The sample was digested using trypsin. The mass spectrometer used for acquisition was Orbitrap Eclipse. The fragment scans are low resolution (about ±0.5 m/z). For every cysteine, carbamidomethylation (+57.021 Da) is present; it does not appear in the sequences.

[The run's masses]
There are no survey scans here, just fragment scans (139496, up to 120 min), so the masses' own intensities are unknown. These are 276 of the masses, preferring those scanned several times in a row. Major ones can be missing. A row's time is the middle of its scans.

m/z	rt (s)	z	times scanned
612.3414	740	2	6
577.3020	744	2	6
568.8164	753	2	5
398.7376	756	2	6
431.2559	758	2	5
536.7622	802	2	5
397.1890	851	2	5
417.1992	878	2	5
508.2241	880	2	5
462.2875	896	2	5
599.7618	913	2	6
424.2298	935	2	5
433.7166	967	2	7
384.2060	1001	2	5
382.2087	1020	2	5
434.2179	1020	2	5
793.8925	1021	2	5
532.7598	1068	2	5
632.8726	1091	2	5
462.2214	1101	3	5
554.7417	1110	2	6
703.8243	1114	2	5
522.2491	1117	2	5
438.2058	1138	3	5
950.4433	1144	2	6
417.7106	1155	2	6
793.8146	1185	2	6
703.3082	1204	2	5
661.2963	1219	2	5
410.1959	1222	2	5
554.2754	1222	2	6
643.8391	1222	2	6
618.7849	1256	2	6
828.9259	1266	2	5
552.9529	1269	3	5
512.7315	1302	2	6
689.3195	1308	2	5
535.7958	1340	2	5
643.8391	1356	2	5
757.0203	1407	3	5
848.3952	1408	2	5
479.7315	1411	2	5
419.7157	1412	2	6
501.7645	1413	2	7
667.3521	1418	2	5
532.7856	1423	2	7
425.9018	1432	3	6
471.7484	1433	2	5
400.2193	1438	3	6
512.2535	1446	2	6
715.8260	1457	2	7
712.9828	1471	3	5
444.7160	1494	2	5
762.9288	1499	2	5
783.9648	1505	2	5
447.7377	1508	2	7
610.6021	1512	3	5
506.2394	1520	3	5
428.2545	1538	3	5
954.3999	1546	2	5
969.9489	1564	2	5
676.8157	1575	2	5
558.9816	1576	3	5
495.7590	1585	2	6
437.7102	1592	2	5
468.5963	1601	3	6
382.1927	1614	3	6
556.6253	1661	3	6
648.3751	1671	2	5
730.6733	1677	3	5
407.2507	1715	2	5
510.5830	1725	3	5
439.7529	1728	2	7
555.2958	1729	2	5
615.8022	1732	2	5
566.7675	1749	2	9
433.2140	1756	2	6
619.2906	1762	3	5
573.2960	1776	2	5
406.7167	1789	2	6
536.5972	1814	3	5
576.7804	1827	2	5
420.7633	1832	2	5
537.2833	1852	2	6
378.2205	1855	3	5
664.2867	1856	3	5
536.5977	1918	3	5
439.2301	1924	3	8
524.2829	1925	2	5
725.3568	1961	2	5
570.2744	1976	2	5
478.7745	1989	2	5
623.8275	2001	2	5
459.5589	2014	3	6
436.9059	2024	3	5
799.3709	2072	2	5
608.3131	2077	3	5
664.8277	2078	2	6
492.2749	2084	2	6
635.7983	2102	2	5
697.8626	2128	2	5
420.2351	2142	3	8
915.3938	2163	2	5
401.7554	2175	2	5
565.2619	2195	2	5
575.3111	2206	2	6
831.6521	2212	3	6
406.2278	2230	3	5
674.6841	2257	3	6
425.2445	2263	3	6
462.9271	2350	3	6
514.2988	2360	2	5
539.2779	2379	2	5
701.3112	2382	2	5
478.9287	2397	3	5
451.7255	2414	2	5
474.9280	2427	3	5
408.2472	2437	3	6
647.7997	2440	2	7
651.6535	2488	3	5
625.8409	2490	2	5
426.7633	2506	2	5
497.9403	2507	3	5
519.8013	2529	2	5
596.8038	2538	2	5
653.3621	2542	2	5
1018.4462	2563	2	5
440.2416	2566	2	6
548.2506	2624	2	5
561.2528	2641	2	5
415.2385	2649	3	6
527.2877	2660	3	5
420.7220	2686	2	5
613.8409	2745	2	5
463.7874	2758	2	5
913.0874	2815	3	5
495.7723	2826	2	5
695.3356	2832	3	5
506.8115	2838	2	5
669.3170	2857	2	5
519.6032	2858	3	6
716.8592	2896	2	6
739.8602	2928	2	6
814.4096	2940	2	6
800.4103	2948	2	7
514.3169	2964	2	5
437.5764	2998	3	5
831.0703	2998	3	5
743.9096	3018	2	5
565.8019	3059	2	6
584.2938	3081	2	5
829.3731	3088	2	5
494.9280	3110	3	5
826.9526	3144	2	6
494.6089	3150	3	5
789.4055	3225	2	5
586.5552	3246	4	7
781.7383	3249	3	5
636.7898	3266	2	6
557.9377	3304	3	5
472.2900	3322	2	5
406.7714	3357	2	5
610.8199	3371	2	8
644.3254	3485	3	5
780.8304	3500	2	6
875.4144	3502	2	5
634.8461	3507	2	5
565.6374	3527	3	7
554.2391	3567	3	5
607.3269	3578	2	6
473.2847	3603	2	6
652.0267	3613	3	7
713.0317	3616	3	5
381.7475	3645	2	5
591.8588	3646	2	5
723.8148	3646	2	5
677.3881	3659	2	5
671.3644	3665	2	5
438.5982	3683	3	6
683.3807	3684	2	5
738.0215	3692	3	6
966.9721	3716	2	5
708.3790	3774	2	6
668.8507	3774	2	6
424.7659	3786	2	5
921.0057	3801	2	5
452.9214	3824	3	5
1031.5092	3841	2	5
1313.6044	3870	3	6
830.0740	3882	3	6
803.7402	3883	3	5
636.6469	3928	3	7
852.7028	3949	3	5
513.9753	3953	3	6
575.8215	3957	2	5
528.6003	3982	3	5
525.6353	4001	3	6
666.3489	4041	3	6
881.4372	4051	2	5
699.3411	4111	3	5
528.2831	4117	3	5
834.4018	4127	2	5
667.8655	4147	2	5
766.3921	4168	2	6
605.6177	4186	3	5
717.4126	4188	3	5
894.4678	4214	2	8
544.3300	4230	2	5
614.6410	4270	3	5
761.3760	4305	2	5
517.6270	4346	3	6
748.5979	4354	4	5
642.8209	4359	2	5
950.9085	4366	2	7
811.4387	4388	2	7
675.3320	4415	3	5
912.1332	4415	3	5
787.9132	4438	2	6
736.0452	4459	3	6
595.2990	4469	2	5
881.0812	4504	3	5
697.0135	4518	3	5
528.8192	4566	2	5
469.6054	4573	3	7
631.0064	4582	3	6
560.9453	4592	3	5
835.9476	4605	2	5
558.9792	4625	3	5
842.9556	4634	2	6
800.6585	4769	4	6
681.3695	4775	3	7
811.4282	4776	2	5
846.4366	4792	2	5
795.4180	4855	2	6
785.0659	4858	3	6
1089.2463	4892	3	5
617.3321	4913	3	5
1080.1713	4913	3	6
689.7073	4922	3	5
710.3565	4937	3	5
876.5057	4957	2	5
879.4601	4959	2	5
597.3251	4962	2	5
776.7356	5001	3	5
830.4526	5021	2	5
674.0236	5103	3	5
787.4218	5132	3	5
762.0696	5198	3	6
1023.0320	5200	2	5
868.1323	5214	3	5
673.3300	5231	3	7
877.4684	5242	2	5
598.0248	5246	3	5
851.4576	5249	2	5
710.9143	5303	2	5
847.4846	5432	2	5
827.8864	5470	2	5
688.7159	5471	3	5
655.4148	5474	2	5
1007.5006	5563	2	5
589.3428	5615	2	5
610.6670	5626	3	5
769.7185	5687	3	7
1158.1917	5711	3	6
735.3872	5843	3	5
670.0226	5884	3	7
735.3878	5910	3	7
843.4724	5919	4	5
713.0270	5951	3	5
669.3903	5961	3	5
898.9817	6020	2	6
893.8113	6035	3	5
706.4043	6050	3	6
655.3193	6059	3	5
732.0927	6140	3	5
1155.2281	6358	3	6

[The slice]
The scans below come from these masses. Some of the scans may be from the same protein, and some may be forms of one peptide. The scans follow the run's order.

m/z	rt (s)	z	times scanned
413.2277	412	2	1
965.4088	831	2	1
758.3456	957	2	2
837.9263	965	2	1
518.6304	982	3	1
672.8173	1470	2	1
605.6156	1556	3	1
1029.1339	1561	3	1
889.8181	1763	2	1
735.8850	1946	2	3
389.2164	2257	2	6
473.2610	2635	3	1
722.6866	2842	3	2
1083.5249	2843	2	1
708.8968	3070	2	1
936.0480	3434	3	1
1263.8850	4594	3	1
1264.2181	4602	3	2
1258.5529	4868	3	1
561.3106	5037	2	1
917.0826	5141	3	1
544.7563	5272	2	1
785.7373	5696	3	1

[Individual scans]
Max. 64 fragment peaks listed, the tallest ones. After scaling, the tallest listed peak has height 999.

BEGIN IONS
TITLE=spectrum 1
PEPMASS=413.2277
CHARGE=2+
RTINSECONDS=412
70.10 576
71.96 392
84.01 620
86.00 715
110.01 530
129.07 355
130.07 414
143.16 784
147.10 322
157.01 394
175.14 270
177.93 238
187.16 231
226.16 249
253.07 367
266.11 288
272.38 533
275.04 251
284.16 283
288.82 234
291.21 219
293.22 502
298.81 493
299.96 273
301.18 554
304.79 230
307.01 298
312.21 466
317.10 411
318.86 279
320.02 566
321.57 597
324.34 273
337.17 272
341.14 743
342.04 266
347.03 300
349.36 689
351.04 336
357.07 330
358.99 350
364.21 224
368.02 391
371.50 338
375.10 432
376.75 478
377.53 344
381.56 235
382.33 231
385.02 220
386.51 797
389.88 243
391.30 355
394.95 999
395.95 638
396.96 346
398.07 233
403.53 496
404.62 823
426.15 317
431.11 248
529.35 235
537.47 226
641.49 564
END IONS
Matches:
1) AGPATSPPK, probability 0.80
Interpreted peaks: {"immonium P": 70.10, "b2": 129.07, "y1": 147.10, "b3": 226.16, "y3": 341.14, "y7++": 349.36, "p-H2O++": 404.62, "y5": 529.35}

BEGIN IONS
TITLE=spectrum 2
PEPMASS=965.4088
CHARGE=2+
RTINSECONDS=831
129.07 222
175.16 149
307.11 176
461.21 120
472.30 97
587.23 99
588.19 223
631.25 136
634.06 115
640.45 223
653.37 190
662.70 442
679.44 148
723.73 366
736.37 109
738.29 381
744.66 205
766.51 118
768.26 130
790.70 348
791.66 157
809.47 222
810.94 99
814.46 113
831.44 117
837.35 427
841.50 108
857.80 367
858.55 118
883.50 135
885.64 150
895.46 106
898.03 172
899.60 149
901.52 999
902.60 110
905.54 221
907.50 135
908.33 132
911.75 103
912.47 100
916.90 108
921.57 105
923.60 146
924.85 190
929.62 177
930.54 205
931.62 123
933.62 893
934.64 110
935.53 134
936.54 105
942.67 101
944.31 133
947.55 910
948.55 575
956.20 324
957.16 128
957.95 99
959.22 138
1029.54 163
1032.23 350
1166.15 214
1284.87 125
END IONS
Matches:
1) KGSSNNQDVVTCDM[Oxidation]ACK, probability 0.90
Interpreted peaks: {"y2": 307.11, "b6": 588.19, "y5": 640.45, "b8-NH3": 814.46, "b8": 831.44, "y7-H2O or b16-H2O++": 883.50, "y7 or y16++": 901.52, "b9-H2O": 912.47, "b9": 930.54, "b9 M+1": 931.62, "p-H2O++": 956.20, "b10": 1029.54}

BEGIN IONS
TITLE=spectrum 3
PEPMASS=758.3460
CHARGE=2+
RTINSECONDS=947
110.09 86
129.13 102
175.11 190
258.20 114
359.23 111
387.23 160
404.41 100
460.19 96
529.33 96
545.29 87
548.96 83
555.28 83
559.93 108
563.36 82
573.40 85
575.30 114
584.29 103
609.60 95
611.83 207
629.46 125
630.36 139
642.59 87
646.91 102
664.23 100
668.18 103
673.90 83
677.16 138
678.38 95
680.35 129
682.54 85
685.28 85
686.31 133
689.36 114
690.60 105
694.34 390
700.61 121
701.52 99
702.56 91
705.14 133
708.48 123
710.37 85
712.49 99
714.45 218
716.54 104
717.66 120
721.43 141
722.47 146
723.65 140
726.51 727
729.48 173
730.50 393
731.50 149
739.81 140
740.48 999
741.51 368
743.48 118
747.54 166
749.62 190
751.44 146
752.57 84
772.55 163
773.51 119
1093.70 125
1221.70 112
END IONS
Matches:
1) M[Oxidation]M[Oxidation]KENVAFEQEK, probability 0.90
Interpreted peaks: {"y1-H2O": 129.13, "y2-H2O": 258.20, "y3-NH3": 387.23, "y3": 404.41, "y5": 680.35, "p-H2O++": 749.62, "y6": 751.44, "y6 M+1": 752.57, "y9": 1093.70, "y10": 1221.70}

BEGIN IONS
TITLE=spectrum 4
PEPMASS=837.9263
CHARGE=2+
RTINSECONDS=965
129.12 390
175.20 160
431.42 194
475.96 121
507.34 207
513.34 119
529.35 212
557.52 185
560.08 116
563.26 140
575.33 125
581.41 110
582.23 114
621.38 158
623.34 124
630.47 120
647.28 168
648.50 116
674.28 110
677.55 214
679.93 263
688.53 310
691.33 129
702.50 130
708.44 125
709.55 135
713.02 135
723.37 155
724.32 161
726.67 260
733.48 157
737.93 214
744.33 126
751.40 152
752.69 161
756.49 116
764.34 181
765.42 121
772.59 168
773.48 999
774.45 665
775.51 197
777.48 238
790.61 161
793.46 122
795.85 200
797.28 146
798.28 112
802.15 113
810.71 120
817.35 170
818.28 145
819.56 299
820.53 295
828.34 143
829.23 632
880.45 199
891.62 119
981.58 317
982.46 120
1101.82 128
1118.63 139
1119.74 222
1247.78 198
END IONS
Matches:
1) LSVKEHTEEDFKGR, probability 0.99
Interpreted peaks: {"y1": 175.20, "y4": 507.34, "a5": 529.35, "b5": 557.52, "y9++": 560.08, "b6-NH3": 677.55, "y11++": 688.53, "y6-H2O": 733.48, "y6": 751.40, "b7-H2O": 777.48, "p-H2O++": 829.23, "y7": 880.45, "y8": 981.58, "y8 M+1": 982.46, "y9": 1118.63, "y10": 1247.78}

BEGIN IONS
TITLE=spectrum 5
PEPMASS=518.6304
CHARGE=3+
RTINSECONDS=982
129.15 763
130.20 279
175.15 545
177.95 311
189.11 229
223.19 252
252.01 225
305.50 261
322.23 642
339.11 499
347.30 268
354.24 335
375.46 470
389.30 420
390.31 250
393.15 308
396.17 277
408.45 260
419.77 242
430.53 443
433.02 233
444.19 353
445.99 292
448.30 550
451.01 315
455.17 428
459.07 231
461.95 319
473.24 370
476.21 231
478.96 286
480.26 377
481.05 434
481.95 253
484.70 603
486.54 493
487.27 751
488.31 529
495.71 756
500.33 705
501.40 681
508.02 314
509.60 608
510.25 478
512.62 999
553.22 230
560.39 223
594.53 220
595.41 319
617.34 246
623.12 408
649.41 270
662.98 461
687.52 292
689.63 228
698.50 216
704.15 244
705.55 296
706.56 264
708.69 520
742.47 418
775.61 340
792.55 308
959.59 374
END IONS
Matches:
1) AAARPKPSASEVLTR, probability 0.98
Interpreted peaks: {"y1": 175.15, "y3": 389.30, "y9++": 480.26, "p-H2O+++": 512.62, "b6": 595.41, "y5": 617.34, "y7": 775.61, "y9": 959.59}

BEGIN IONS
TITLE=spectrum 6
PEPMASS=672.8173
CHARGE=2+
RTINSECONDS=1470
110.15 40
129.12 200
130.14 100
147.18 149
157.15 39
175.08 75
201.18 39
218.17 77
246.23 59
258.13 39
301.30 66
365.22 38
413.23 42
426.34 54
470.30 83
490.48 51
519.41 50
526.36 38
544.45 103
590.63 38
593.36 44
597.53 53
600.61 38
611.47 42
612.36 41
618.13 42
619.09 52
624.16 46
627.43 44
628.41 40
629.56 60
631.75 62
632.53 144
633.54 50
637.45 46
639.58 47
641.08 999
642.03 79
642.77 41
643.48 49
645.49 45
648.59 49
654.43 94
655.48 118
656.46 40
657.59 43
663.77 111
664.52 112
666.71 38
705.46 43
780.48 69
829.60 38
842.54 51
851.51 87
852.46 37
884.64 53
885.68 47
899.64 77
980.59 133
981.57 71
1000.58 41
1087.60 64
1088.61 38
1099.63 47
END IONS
Matches:
1) RPTDYFAEM[Oxidation]AK, probability 0.90
Interpreted peaks: {"a1 or y1-H2O": 129.12, "y1": 147.18, "y2-NH3": 201.18, "y2": 218.17, "y3": 365.22, "b4": 470.30, "p-H2O++": 663.77, "b6": 780.48, "b7": 851.51, "b7 M+1": 852.46, "b8": 980.59, "b8 M+1": 981.57}

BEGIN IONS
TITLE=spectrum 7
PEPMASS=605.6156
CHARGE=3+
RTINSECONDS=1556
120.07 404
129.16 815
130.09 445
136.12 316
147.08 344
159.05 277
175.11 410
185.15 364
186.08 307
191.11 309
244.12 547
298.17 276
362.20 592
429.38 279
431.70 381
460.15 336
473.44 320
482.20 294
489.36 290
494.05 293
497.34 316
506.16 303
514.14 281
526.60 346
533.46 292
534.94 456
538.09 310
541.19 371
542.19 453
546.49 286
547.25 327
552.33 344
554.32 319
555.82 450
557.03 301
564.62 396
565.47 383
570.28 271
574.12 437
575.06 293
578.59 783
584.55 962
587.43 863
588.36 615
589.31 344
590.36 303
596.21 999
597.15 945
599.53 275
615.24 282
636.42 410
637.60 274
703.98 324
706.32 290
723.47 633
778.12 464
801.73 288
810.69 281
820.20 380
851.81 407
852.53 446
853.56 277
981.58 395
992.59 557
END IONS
Matches:
1) IM[Oxidation]RECQEESFWKR, probability 0.99
Interpreted peaks: {"immonium F": 120.07, "immonium W": 159.05, "y1": 175.11, "b7++": 482.20, "y3": 489.36, "y4": 636.42, "b5": 706.32, "y5": 723.47, "y11++": 778.12, "y12++": 851.81, "y6": 852.53, "y6 M+1": 853.56, "y7": 981.58}

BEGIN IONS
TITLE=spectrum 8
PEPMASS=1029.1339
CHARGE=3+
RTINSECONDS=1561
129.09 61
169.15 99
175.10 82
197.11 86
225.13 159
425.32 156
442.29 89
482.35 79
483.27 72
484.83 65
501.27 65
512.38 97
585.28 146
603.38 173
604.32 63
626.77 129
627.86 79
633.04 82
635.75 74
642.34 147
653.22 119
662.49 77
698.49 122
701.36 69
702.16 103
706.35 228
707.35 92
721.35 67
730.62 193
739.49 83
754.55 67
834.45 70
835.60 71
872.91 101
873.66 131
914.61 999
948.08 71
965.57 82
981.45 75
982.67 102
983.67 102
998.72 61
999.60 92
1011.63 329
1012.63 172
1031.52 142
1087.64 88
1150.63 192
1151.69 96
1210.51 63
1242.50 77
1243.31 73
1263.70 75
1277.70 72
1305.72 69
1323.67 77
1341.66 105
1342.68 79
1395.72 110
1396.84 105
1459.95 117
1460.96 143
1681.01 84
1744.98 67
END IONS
Matches:
1) SHM[Oxidation]SGSPGPGGSNTAPSTPVIGGSDKPGM[Oxidation]EEK, probability 0.90
Interpreted peaks: {"y1-H2O": 129.09, "a2": 197.11, "b2": 225.13, "b11++": 484.83, "b6-H2O or b13++": 585.28, "b6": 603.38, "b6 M+1": 604.32, "b14++": 635.75, "y6": 706.35, "y6 M+1": 707.35, "y14++": 730.62, "b17-H2O++": 754.55, "y7": 834.45, "y17++": 872.91, "y11": 1150.63, "y11 M+1": 1151.69, "y12": 1263.70, "b15-H2O": 1323.67, "b15": 1341.66, "b15 M+1": 1342.68, "y14": 1459.95, "y17": 1744.98}

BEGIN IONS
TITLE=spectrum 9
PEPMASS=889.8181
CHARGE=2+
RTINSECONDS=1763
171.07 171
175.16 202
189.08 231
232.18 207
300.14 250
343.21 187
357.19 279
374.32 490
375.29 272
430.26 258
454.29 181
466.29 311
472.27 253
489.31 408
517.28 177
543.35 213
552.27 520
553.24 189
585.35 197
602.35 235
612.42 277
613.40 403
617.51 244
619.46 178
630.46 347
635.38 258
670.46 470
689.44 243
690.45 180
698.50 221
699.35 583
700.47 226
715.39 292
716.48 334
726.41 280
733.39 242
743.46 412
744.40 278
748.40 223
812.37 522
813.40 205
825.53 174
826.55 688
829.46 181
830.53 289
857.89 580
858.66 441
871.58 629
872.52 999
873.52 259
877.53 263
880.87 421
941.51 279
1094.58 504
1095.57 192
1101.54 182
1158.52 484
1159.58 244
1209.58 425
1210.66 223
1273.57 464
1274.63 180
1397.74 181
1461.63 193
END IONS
Matches:
1) TSEGMDGCELM[Oxidation]CCGR, probability 0.99
Interpreted peaks: {"b2-H2O": 171.07, "y1": 175.16, "b2": 189.08, "y2": 232.18, "b3-H2O": 300.14, "b4-H2O": 357.19, "y3-H2O": 374.32, "b4": 375.29, "y4": 552.27, "y4 M+1": 553.24, "y5": 699.35, "y5 M+1": 700.47, "y6": 812.37, "y6 M+1": 813.40, "y14-H2O++": 830.53, "p-H2O++": 880.87, "y7": 941.51, "y8": 1101.54, "y9": 1158.52, "y9 M+1": 1159.58, "b11-H2O": 1209.58, "b11-H2O M+1": 1210.66, "y10": 1273.57, "y10 M+1": 1274.63, "y12": 1461.63}

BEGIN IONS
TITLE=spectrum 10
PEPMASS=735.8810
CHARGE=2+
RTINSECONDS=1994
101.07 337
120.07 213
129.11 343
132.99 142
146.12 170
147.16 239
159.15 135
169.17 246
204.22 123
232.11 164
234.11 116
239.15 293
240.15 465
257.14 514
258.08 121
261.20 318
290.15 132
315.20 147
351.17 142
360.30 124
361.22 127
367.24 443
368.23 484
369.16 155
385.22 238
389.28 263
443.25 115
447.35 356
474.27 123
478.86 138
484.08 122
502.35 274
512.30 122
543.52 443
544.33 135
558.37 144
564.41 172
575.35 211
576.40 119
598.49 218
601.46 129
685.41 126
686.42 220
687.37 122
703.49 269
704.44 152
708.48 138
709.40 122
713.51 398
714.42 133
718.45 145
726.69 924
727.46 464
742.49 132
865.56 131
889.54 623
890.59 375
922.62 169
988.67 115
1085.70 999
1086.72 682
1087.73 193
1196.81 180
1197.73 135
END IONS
Matches:
1) QQQPVWQQSVGGK via the M+1 peak, probability 0.90
Interpreted peaks: {"a1": 101.07, "y1-H2O": 129.11, "y1": 147.16, "immonium W": 159.15, "y2": 204.22, "b2-H2O": 239.15, "b2-NH3": 240.15, "b2": 257.14, "y3": 261.20, "y4": 360.30, "b3-H2O": 367.24, "b3-NH3": 368.23, "b3-NH3 M+1": 369.16, "b3": 385.22, "y5": 447.35, "y10++": 543.52, "y6-NH3": 558.37, "b5-NH3": 564.41, "y6": 575.35, "y7-H2O": 685.41, "y7-NH3": 686.42, "y7-NH3 M+1": 687.37, "y7": 703.49, "y7 M+1": 704.44, "p-H2O++": 726.69, "y8": 889.54, "y8 M+1": 890.59, "y9": 988.67, "y10": 1085.70, "y10 M+1": 1086.72}

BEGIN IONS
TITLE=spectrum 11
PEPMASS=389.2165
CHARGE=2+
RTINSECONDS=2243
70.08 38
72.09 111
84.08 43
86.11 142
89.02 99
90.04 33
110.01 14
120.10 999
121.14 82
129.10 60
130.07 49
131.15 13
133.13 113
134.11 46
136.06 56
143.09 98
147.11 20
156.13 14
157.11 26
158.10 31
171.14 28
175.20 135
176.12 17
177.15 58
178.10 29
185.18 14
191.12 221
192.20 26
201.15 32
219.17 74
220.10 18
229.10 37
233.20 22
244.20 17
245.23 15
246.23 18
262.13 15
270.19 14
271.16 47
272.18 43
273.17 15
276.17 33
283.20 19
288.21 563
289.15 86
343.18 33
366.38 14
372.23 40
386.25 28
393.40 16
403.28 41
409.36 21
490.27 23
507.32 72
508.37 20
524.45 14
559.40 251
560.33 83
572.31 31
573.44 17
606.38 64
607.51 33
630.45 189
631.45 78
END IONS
Matches:
1) FAGVDIR, probability 0.90
Interpreted peaks: {"immonium V": 72.09, "immonium L/I": 86.11, "y1": 175.20, "a2": 191.12, "b2-H2O": 201.15, "b2": 219.17, "b3": 276.17, "y2": 288.21, "y3-NH3": 386.25, "y3": 403.28, "b5": 490.27, "y5": 559.40, "y5 M+1": 560.33, "y6": 630.45, "y6 M+1": 631.45}

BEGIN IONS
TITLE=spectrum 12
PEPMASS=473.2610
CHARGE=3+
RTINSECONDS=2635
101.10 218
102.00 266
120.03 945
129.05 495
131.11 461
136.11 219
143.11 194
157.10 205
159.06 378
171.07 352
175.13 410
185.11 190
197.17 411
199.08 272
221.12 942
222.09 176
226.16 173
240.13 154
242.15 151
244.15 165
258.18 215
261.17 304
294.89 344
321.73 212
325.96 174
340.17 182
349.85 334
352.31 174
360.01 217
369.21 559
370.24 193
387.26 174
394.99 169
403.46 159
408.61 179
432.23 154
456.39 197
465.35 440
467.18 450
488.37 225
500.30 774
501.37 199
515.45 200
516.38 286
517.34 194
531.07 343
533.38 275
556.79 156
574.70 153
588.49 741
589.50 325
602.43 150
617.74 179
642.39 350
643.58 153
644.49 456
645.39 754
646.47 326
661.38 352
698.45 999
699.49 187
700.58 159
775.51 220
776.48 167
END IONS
Matches:
1) QIDSQKETLLSR, probability 0.55
Interpreted peaks: {"a1": 101.10, "y1-H2O": 157.10, "y1": 175.13, "b2": 242.15, "y2-H2O": 244.15, "b3-NH3": 340.17, "y6++": 360.01, "y4": 488.37, "y11++": 645.39}

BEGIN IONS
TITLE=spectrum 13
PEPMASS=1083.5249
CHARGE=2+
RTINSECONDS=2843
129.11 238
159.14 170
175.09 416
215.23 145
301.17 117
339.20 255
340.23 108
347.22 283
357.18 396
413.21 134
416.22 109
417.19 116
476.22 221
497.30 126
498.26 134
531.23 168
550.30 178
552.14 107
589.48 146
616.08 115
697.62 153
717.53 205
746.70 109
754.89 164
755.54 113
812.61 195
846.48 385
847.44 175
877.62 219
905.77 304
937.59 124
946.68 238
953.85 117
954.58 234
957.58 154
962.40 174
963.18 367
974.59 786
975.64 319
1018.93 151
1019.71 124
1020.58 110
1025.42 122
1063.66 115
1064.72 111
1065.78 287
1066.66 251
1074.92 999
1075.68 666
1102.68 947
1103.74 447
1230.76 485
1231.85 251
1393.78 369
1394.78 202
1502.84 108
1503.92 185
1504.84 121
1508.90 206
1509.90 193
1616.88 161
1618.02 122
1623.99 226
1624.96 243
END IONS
Matches:
1) ELNWDDYKKQEQLETAR, probability 0.99
Interpreted peaks: {"immonium W": 159.14, "y1": 175.09, "a2": 215.23, "b3-H2O": 339.20, "y3": 347.22, "b3": 357.18, "y4": 476.22, "y5": 589.48, "y10++": 616.08, "y11++": 697.62, "y6": 717.53, "y12++": 754.89, "y13++": 812.61, "y7": 846.48, "y7 M+1": 847.44, "y14++": 905.77, "y8-NH3": 957.58, "y8": 974.59, "y8 M+1": 975.64, "p-H2O++": 1074.92, "y9": 1102.68, "y9 M+1": 1103.74, "y10": 1230.76, "y10 M+1": 1231.85, "y11": 1393.78, "y11 M+1": 1394.78, "y12": 1508.90, "y12 M+1": 1509.90, "y13": 1623.99, "y13 M+1": 1624.96}

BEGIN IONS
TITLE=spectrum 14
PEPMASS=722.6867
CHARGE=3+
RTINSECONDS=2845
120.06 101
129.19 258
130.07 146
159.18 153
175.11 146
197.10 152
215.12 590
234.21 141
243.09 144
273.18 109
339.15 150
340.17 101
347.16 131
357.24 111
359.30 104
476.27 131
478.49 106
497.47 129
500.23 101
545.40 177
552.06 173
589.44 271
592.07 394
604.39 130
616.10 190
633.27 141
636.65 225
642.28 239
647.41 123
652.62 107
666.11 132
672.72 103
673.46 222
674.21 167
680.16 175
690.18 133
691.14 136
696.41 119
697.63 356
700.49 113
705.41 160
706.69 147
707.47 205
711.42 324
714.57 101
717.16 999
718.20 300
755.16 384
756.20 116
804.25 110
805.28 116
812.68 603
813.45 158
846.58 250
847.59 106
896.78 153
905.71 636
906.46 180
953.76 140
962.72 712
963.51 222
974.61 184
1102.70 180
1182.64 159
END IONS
Same neutral mass as scan 13, at another charge and at about the same time. Recurring here: scan 13's y7, y8, y9, y10++, y11++, y12++, y13++ and y14++.
Matches:
1) ELNWDDYKKQEQLETAR, probability 0.99
Interpreted peaks: {"immonium W": 159.18, "y1": 175.11, "a2": 215.12, "b2": 243.09, "y3": 347.16, "b3": 357.24, "y6++": 359.30, "y4": 476.27, "y9++": 552.06, "y5": 589.44, "y14+++": 604.39, "y10++": 616.10, "y11++": 697.63, "y6-NH3": 700.49, "y12++": 755.16, "y13++": 812.68, "y7": 846.58, "y7 M+1": 847.59, "y14++": 905.71, "y15++": 962.72, "y8": 974.61, "y9": 1102.70}

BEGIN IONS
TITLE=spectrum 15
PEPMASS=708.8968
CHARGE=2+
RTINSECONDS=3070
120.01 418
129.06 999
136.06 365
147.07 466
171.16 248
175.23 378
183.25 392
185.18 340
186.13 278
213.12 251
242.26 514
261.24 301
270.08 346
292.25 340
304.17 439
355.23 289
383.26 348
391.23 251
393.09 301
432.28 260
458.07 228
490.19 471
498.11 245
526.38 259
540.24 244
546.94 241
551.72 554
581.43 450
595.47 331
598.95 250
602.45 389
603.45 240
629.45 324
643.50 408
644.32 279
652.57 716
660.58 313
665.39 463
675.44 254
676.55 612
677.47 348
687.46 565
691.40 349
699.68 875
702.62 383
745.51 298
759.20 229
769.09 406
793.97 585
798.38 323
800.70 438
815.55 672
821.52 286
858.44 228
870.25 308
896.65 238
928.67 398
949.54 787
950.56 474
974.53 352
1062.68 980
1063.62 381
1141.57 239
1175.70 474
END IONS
Matches:
1) IKILGSEGEPAFR, probability 0.99
Interpreted peaks: {"y1": 175.23, "b2": 242.26, "b3": 355.23, "y12++": 652.57, "y6": 676.55, "y6 M+1": 677.47, "p-H2O++": 699.68, "y9": 949.54, "y9 M+1": 950.56, "y10": 1062.68, "y10 M+1": 1063.62, "y11": 1175.70}

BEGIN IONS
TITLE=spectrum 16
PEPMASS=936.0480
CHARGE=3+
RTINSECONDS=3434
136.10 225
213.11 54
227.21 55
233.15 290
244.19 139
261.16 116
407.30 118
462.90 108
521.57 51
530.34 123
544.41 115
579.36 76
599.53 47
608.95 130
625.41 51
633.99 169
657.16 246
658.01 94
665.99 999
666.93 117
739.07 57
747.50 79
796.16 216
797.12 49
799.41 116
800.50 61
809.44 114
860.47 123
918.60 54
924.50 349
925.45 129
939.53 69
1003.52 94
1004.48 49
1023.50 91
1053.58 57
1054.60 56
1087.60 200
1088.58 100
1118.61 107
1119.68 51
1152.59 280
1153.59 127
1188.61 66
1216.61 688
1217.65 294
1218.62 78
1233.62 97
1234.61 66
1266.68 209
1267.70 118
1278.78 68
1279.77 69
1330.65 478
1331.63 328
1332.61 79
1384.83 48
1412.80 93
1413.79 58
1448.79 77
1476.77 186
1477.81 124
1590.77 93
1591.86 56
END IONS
Matches:
1) YNM[Oxidation]RVEDYEPYPDDGM[Oxidation]GYGDYPK, probability 0.99
Interpreted peaks: {"immonium Y": 136.10, "y2-NH3": 227.21, "y2": 244.19, "b2-NH3": 261.16, "y3": 407.30, "b7++": 462.90, "b8++": 544.41, "y5": 579.36, "b9++ or y11-NH3++": 608.95, "y12++": 665.99, "y13++": 747.50, "y14++": 796.16, "y7": 799.41, "y7 M+1": 800.50, "b6": 809.44, "y15++": 860.47, "b7": 924.50, "b7 M+1": 925.45, "y9": 1003.52, "b8": 1087.60, "b8 M+1": 1088.58, "y10": 1118.61, "y10 M+1": 1119.68, "a9": 1188.61, "b9": 1216.61, "b9 M+1": 1217.65, "y11": 1233.62, "y11 M+1": 1234.61, "y12 or b22++": 1330.65, "b11": 1476.77, "b11 M+1": 1477.81, "y14": 1590.77, "y14 M+1": 1591.86}

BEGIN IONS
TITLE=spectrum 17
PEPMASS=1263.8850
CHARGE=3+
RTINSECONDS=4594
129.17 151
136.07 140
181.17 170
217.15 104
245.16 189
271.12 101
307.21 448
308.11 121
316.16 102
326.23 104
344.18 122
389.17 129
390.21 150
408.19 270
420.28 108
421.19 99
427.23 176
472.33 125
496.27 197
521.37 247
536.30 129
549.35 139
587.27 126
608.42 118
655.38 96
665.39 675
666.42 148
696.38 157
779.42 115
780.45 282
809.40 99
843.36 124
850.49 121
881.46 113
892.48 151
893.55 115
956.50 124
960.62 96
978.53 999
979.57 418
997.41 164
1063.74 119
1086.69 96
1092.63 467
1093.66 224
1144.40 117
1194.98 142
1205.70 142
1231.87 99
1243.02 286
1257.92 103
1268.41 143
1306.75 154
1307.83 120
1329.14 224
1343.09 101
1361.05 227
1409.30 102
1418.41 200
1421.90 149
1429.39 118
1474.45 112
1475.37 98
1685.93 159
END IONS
Matches:
1) M[Oxidation]PYQCFINGQFTDADDGKTYDTINPTDGSTICK, probability 0.99
Interpreted peaks: {"y1-H2O": 129.17, "immonium Y": 136.07, "a2": 217.15, "b2": 245.16, "y2": 307.21, "b3-H2O": 390.21, "b3": 408.19, "y3": 420.28, "y4": 521.37, "b4": 536.30, "y5": 608.42, "y6": 665.39, "y6 M+1": 666.42, "b5": 696.38, "y7": 780.45, "b6": 843.36, "y8": 881.46, "b7": 956.50, "b16++ or y9-H2O": 960.62, "y9": 978.53, "y9 M+1": 979.57, "y20++": 1086.69, "y10": 1092.63, "y10 M+1": 1093.66, "y21++": 1144.40, "y22++": 1194.98, "y11": 1205.70, "p-H2O+++": 1257.92, "y23++": 1268.41, "y12": 1306.75, "y12 M+1": 1307.83, "y25++": 1361.05, "y27++": 1474.45, "y15 or b30++": 1685.93}

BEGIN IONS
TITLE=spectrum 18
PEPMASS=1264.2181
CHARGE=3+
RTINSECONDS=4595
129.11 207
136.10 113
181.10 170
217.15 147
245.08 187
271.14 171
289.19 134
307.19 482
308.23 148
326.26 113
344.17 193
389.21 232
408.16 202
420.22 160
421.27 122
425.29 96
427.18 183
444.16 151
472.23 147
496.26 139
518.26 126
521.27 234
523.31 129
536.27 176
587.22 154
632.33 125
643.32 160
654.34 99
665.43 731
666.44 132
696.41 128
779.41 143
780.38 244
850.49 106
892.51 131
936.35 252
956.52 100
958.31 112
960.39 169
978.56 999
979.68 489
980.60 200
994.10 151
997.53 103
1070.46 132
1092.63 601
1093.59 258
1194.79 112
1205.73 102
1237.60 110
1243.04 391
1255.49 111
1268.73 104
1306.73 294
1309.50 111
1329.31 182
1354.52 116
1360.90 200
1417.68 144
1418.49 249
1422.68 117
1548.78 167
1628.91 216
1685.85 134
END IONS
Matches:
1) M[Oxidation]PYQCFINGQFTDADDGKTYDTINPTDGSTICK via the M+1 peak, probability 0.98
Interpreted peaks: {"y1-H2O": 129.11, "immonium Y": 136.10, "a2": 217.15, "b2": 245.08, "y2-H2O": 289.19, "y2": 307.19, "b3": 408.16, "y3": 420.22, "b4-H2O": 518.26, "y4": 521.27, "b4": 536.27, "y6": 665.43, "y6 M+1": 666.44, "b5": 696.41, "y7": 780.38, "y17++": 936.35, "b7": 956.52, "b16++": 960.39, "y9": 978.56, "y9 M+1": 979.68, "b8": 1070.46, "y10": 1092.63, "y10 M+1": 1093.59, "y22++": 1194.79, "y11": 1205.73, "b10-H2O": 1237.60, "b10": 1255.49, "y12": 1306.73, "y25++": 1360.90, "y26++": 1417.68, "y15": 1685.85}

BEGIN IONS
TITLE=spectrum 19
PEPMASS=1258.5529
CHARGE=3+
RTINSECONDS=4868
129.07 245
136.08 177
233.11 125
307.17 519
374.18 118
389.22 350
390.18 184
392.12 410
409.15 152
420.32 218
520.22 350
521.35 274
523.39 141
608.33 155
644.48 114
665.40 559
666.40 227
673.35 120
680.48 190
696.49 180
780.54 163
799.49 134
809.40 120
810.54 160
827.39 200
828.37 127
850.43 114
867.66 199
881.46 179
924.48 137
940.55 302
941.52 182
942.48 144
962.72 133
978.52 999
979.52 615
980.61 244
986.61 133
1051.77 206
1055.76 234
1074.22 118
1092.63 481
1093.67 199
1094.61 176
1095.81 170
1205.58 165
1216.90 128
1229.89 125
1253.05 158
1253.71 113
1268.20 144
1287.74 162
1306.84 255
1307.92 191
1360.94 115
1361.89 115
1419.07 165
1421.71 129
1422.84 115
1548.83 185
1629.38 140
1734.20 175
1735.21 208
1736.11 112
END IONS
Compared with scan 17, this peptide measures about 16.00 Da lighter. The peaks in common include that scan's y7, y8, y9, y10, y11, y12, y23++ and y25++. Shifted by that mass: scan 17's b3 to 392.12, b4 to 520.22, b5 to 680.48, b6 to 827.39, b7 to 940.55.
Matches:
1) MPYQCFINGQFTDADDGKTYDTINPTDGSTICK, probability 0.99
Interpreted peaks: {"y1-H2O": 129.07, "immonium Y": 136.08, "y2": 307.17, "b3-H2O": 374.18, "b3": 392.12, "y3": 420.32, "b4": 520.22, "y5": 608.33, "y6": 665.40, "y6 M+1": 666.40, "b5": 680.48, "y7": 780.54, "a6": 799.49, "b6-H2O": 809.40, "b6": 827.39, "b6 M+1": 828.37, "y8": 881.46, "b7": 940.55, "b7 M+1": 941.52, "y9": 978.52, "y9 M+1": 979.52, "y10": 1092.63, "y10 M+1": 1093.67, "y11": 1205.58, "y23++": 1268.20, "y12": 1306.84, "y12 M+1": 1307.92, "y25++": 1360.94, "y13": 1421.71, "y13 M+1": 1422.84, "b31++": 1734.20}

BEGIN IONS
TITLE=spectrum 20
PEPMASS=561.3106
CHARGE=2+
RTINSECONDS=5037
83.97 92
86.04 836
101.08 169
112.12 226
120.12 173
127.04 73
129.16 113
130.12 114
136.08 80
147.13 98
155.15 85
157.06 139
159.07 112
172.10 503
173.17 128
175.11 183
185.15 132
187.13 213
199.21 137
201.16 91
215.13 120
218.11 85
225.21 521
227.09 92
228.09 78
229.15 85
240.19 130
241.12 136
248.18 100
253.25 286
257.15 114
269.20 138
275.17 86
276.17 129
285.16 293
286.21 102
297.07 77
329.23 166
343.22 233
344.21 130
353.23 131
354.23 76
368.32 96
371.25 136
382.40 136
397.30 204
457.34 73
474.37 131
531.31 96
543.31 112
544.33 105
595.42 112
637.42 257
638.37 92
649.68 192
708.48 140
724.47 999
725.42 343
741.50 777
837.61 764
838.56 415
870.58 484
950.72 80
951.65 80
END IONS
Matches:
1) GNILSYWIR, probability 0.90
Interpreted peaks: {"immonium L/I": 86.04, "immonium Y": 136.08, "b2-NH3": 155.15, "y1-H2O": 157.06, "immonium W": 159.07, "b2": 172.10, "y1": 175.11, "a3": 257.15, "b3": 285.16, "y3": 474.37, "y4": 637.42, "y4 M+1": 638.37, "y5": 724.47, "y5 M+1": 725.42, "y6": 837.61, "y6 M+1": 838.56, "y7": 950.72}

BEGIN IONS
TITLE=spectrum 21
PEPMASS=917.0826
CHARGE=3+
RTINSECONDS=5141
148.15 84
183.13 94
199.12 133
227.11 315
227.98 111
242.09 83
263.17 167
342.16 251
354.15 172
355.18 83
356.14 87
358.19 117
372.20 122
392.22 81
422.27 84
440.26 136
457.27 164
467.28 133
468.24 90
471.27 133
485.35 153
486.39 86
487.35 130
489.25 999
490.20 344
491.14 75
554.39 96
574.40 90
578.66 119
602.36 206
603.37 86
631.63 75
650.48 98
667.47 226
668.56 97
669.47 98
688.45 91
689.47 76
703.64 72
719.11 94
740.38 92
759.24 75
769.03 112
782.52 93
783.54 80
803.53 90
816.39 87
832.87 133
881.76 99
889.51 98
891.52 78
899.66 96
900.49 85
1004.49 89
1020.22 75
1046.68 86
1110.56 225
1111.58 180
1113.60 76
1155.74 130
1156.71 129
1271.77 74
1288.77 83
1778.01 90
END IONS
Matches:
1) EANGLPIM[Oxidation]ESNCFDPSKIQLPEDE, probability 0.90
Interpreted peaks: {"y1": 148.15, "b2-H2O": 183.13, "y2": 263.17, "b4-H2O": 354.15, "b4": 372.20, "y3": 392.22, "a5": 457.27, "b5-H2O": 467.28, "y4-H2O": 471.27, "b5": 485.35, "y4": 489.25, "y4 M+1": 490.20, "a6": 554.39, "y10++": 578.66, "y5": 602.36, "y5 M+1": 603.37, "b13++": 740.38, "y10": 1155.74}

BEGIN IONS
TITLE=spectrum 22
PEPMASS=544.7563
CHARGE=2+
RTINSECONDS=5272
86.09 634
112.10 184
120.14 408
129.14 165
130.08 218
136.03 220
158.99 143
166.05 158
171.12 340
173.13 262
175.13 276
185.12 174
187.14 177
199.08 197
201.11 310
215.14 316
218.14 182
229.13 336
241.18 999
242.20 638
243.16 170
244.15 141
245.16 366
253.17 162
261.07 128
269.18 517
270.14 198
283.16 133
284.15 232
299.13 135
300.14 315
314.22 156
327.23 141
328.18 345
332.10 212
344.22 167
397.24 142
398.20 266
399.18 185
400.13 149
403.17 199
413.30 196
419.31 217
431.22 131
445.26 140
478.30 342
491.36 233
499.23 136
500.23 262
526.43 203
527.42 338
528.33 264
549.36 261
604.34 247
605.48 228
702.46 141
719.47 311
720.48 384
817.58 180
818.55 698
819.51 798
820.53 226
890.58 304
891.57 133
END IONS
Matches:
1) VAESM[Oxidation]APDPR, probability 0.90
Interpreted peaks: {"b2": 171.12, "y1": 175.13, "b3": 300.14, "y6 or b7": 702.46}

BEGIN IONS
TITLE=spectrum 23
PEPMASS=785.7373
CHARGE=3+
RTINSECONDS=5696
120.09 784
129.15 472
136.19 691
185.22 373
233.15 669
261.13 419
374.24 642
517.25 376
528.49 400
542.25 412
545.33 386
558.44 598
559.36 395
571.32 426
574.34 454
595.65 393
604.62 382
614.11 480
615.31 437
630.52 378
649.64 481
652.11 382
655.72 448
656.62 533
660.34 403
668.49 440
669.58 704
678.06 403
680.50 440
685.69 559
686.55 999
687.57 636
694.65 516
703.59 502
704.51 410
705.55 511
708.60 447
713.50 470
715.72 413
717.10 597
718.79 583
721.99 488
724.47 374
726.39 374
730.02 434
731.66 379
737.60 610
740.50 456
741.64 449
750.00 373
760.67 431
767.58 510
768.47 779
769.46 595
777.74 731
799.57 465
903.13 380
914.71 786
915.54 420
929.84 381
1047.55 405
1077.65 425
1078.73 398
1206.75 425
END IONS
Matches:
1) LFSAGLNGEIM[Oxidation]EYDLQALNIK, probability 0.95
Interpreted peaks: {"immonium F": 120.09, "immonium Y": 136.19, "a2": 233.15, "b2": 261.13, "y3": 374.24, "y5": 558.44, "y6": 686.55, "b7": 703.59, "y7": 799.57, "y8": 914.71, "y8 M+1": 915.54, "y9": 1077.65, "y10": 1206.75}

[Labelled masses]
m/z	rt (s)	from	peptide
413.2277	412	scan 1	AGPATSPPK (uncertain)
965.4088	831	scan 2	KGSSNNQDVVTCDM[Oxidation]ACK
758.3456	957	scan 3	M[Oxidation]M[Oxidation]KENVAFEQEK
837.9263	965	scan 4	LSVKEHTEEDFKGR
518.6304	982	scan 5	AAARPKPSASEVLTR
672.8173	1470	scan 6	RPTDYFAEM[Oxidation]AK
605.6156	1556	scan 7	IM[Oxidation]RECQEESFWKR
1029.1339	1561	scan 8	SHM[Oxidation]SGSPGPGGSNTAPSTPVIGGSDKPGM[Oxidation]EEK
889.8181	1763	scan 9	TSEGMDGCELM[Oxidation]CCGR
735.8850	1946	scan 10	QQQPVWQQSVGGK via the M+1 peak
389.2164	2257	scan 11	FAGVDIR
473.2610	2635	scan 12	QIDSQKETLLSR (uncertain)
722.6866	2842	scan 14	ELNWDDYKKQEQLETAR
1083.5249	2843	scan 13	ELNWDDYKKQEQLETAR
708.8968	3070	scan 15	IKILGSEGEPAFR
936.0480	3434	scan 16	YNM[Oxidation]RVEDYEPYPDDGM[Oxidation]GYGDYPK
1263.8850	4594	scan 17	M[Oxidation]PYQCFINGQFTDADDGKTYDTINPTDGSTICK
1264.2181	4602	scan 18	M[Oxidation]PYQCFINGQFTDADDGKTYDTINPTDGSTICK via the M+1 peak
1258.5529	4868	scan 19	MPYQCFINGQFTDADDGKTYDTINPTDGSTICK
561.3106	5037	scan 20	GNILSYWIR
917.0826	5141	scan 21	EANGLPIM[Oxidation]ESNCFDPSKIQLPEDE
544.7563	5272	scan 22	VAESM[Oxidation]APDPR
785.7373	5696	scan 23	LFSAGLNGEIM[Oxidation]EYDLQALNIK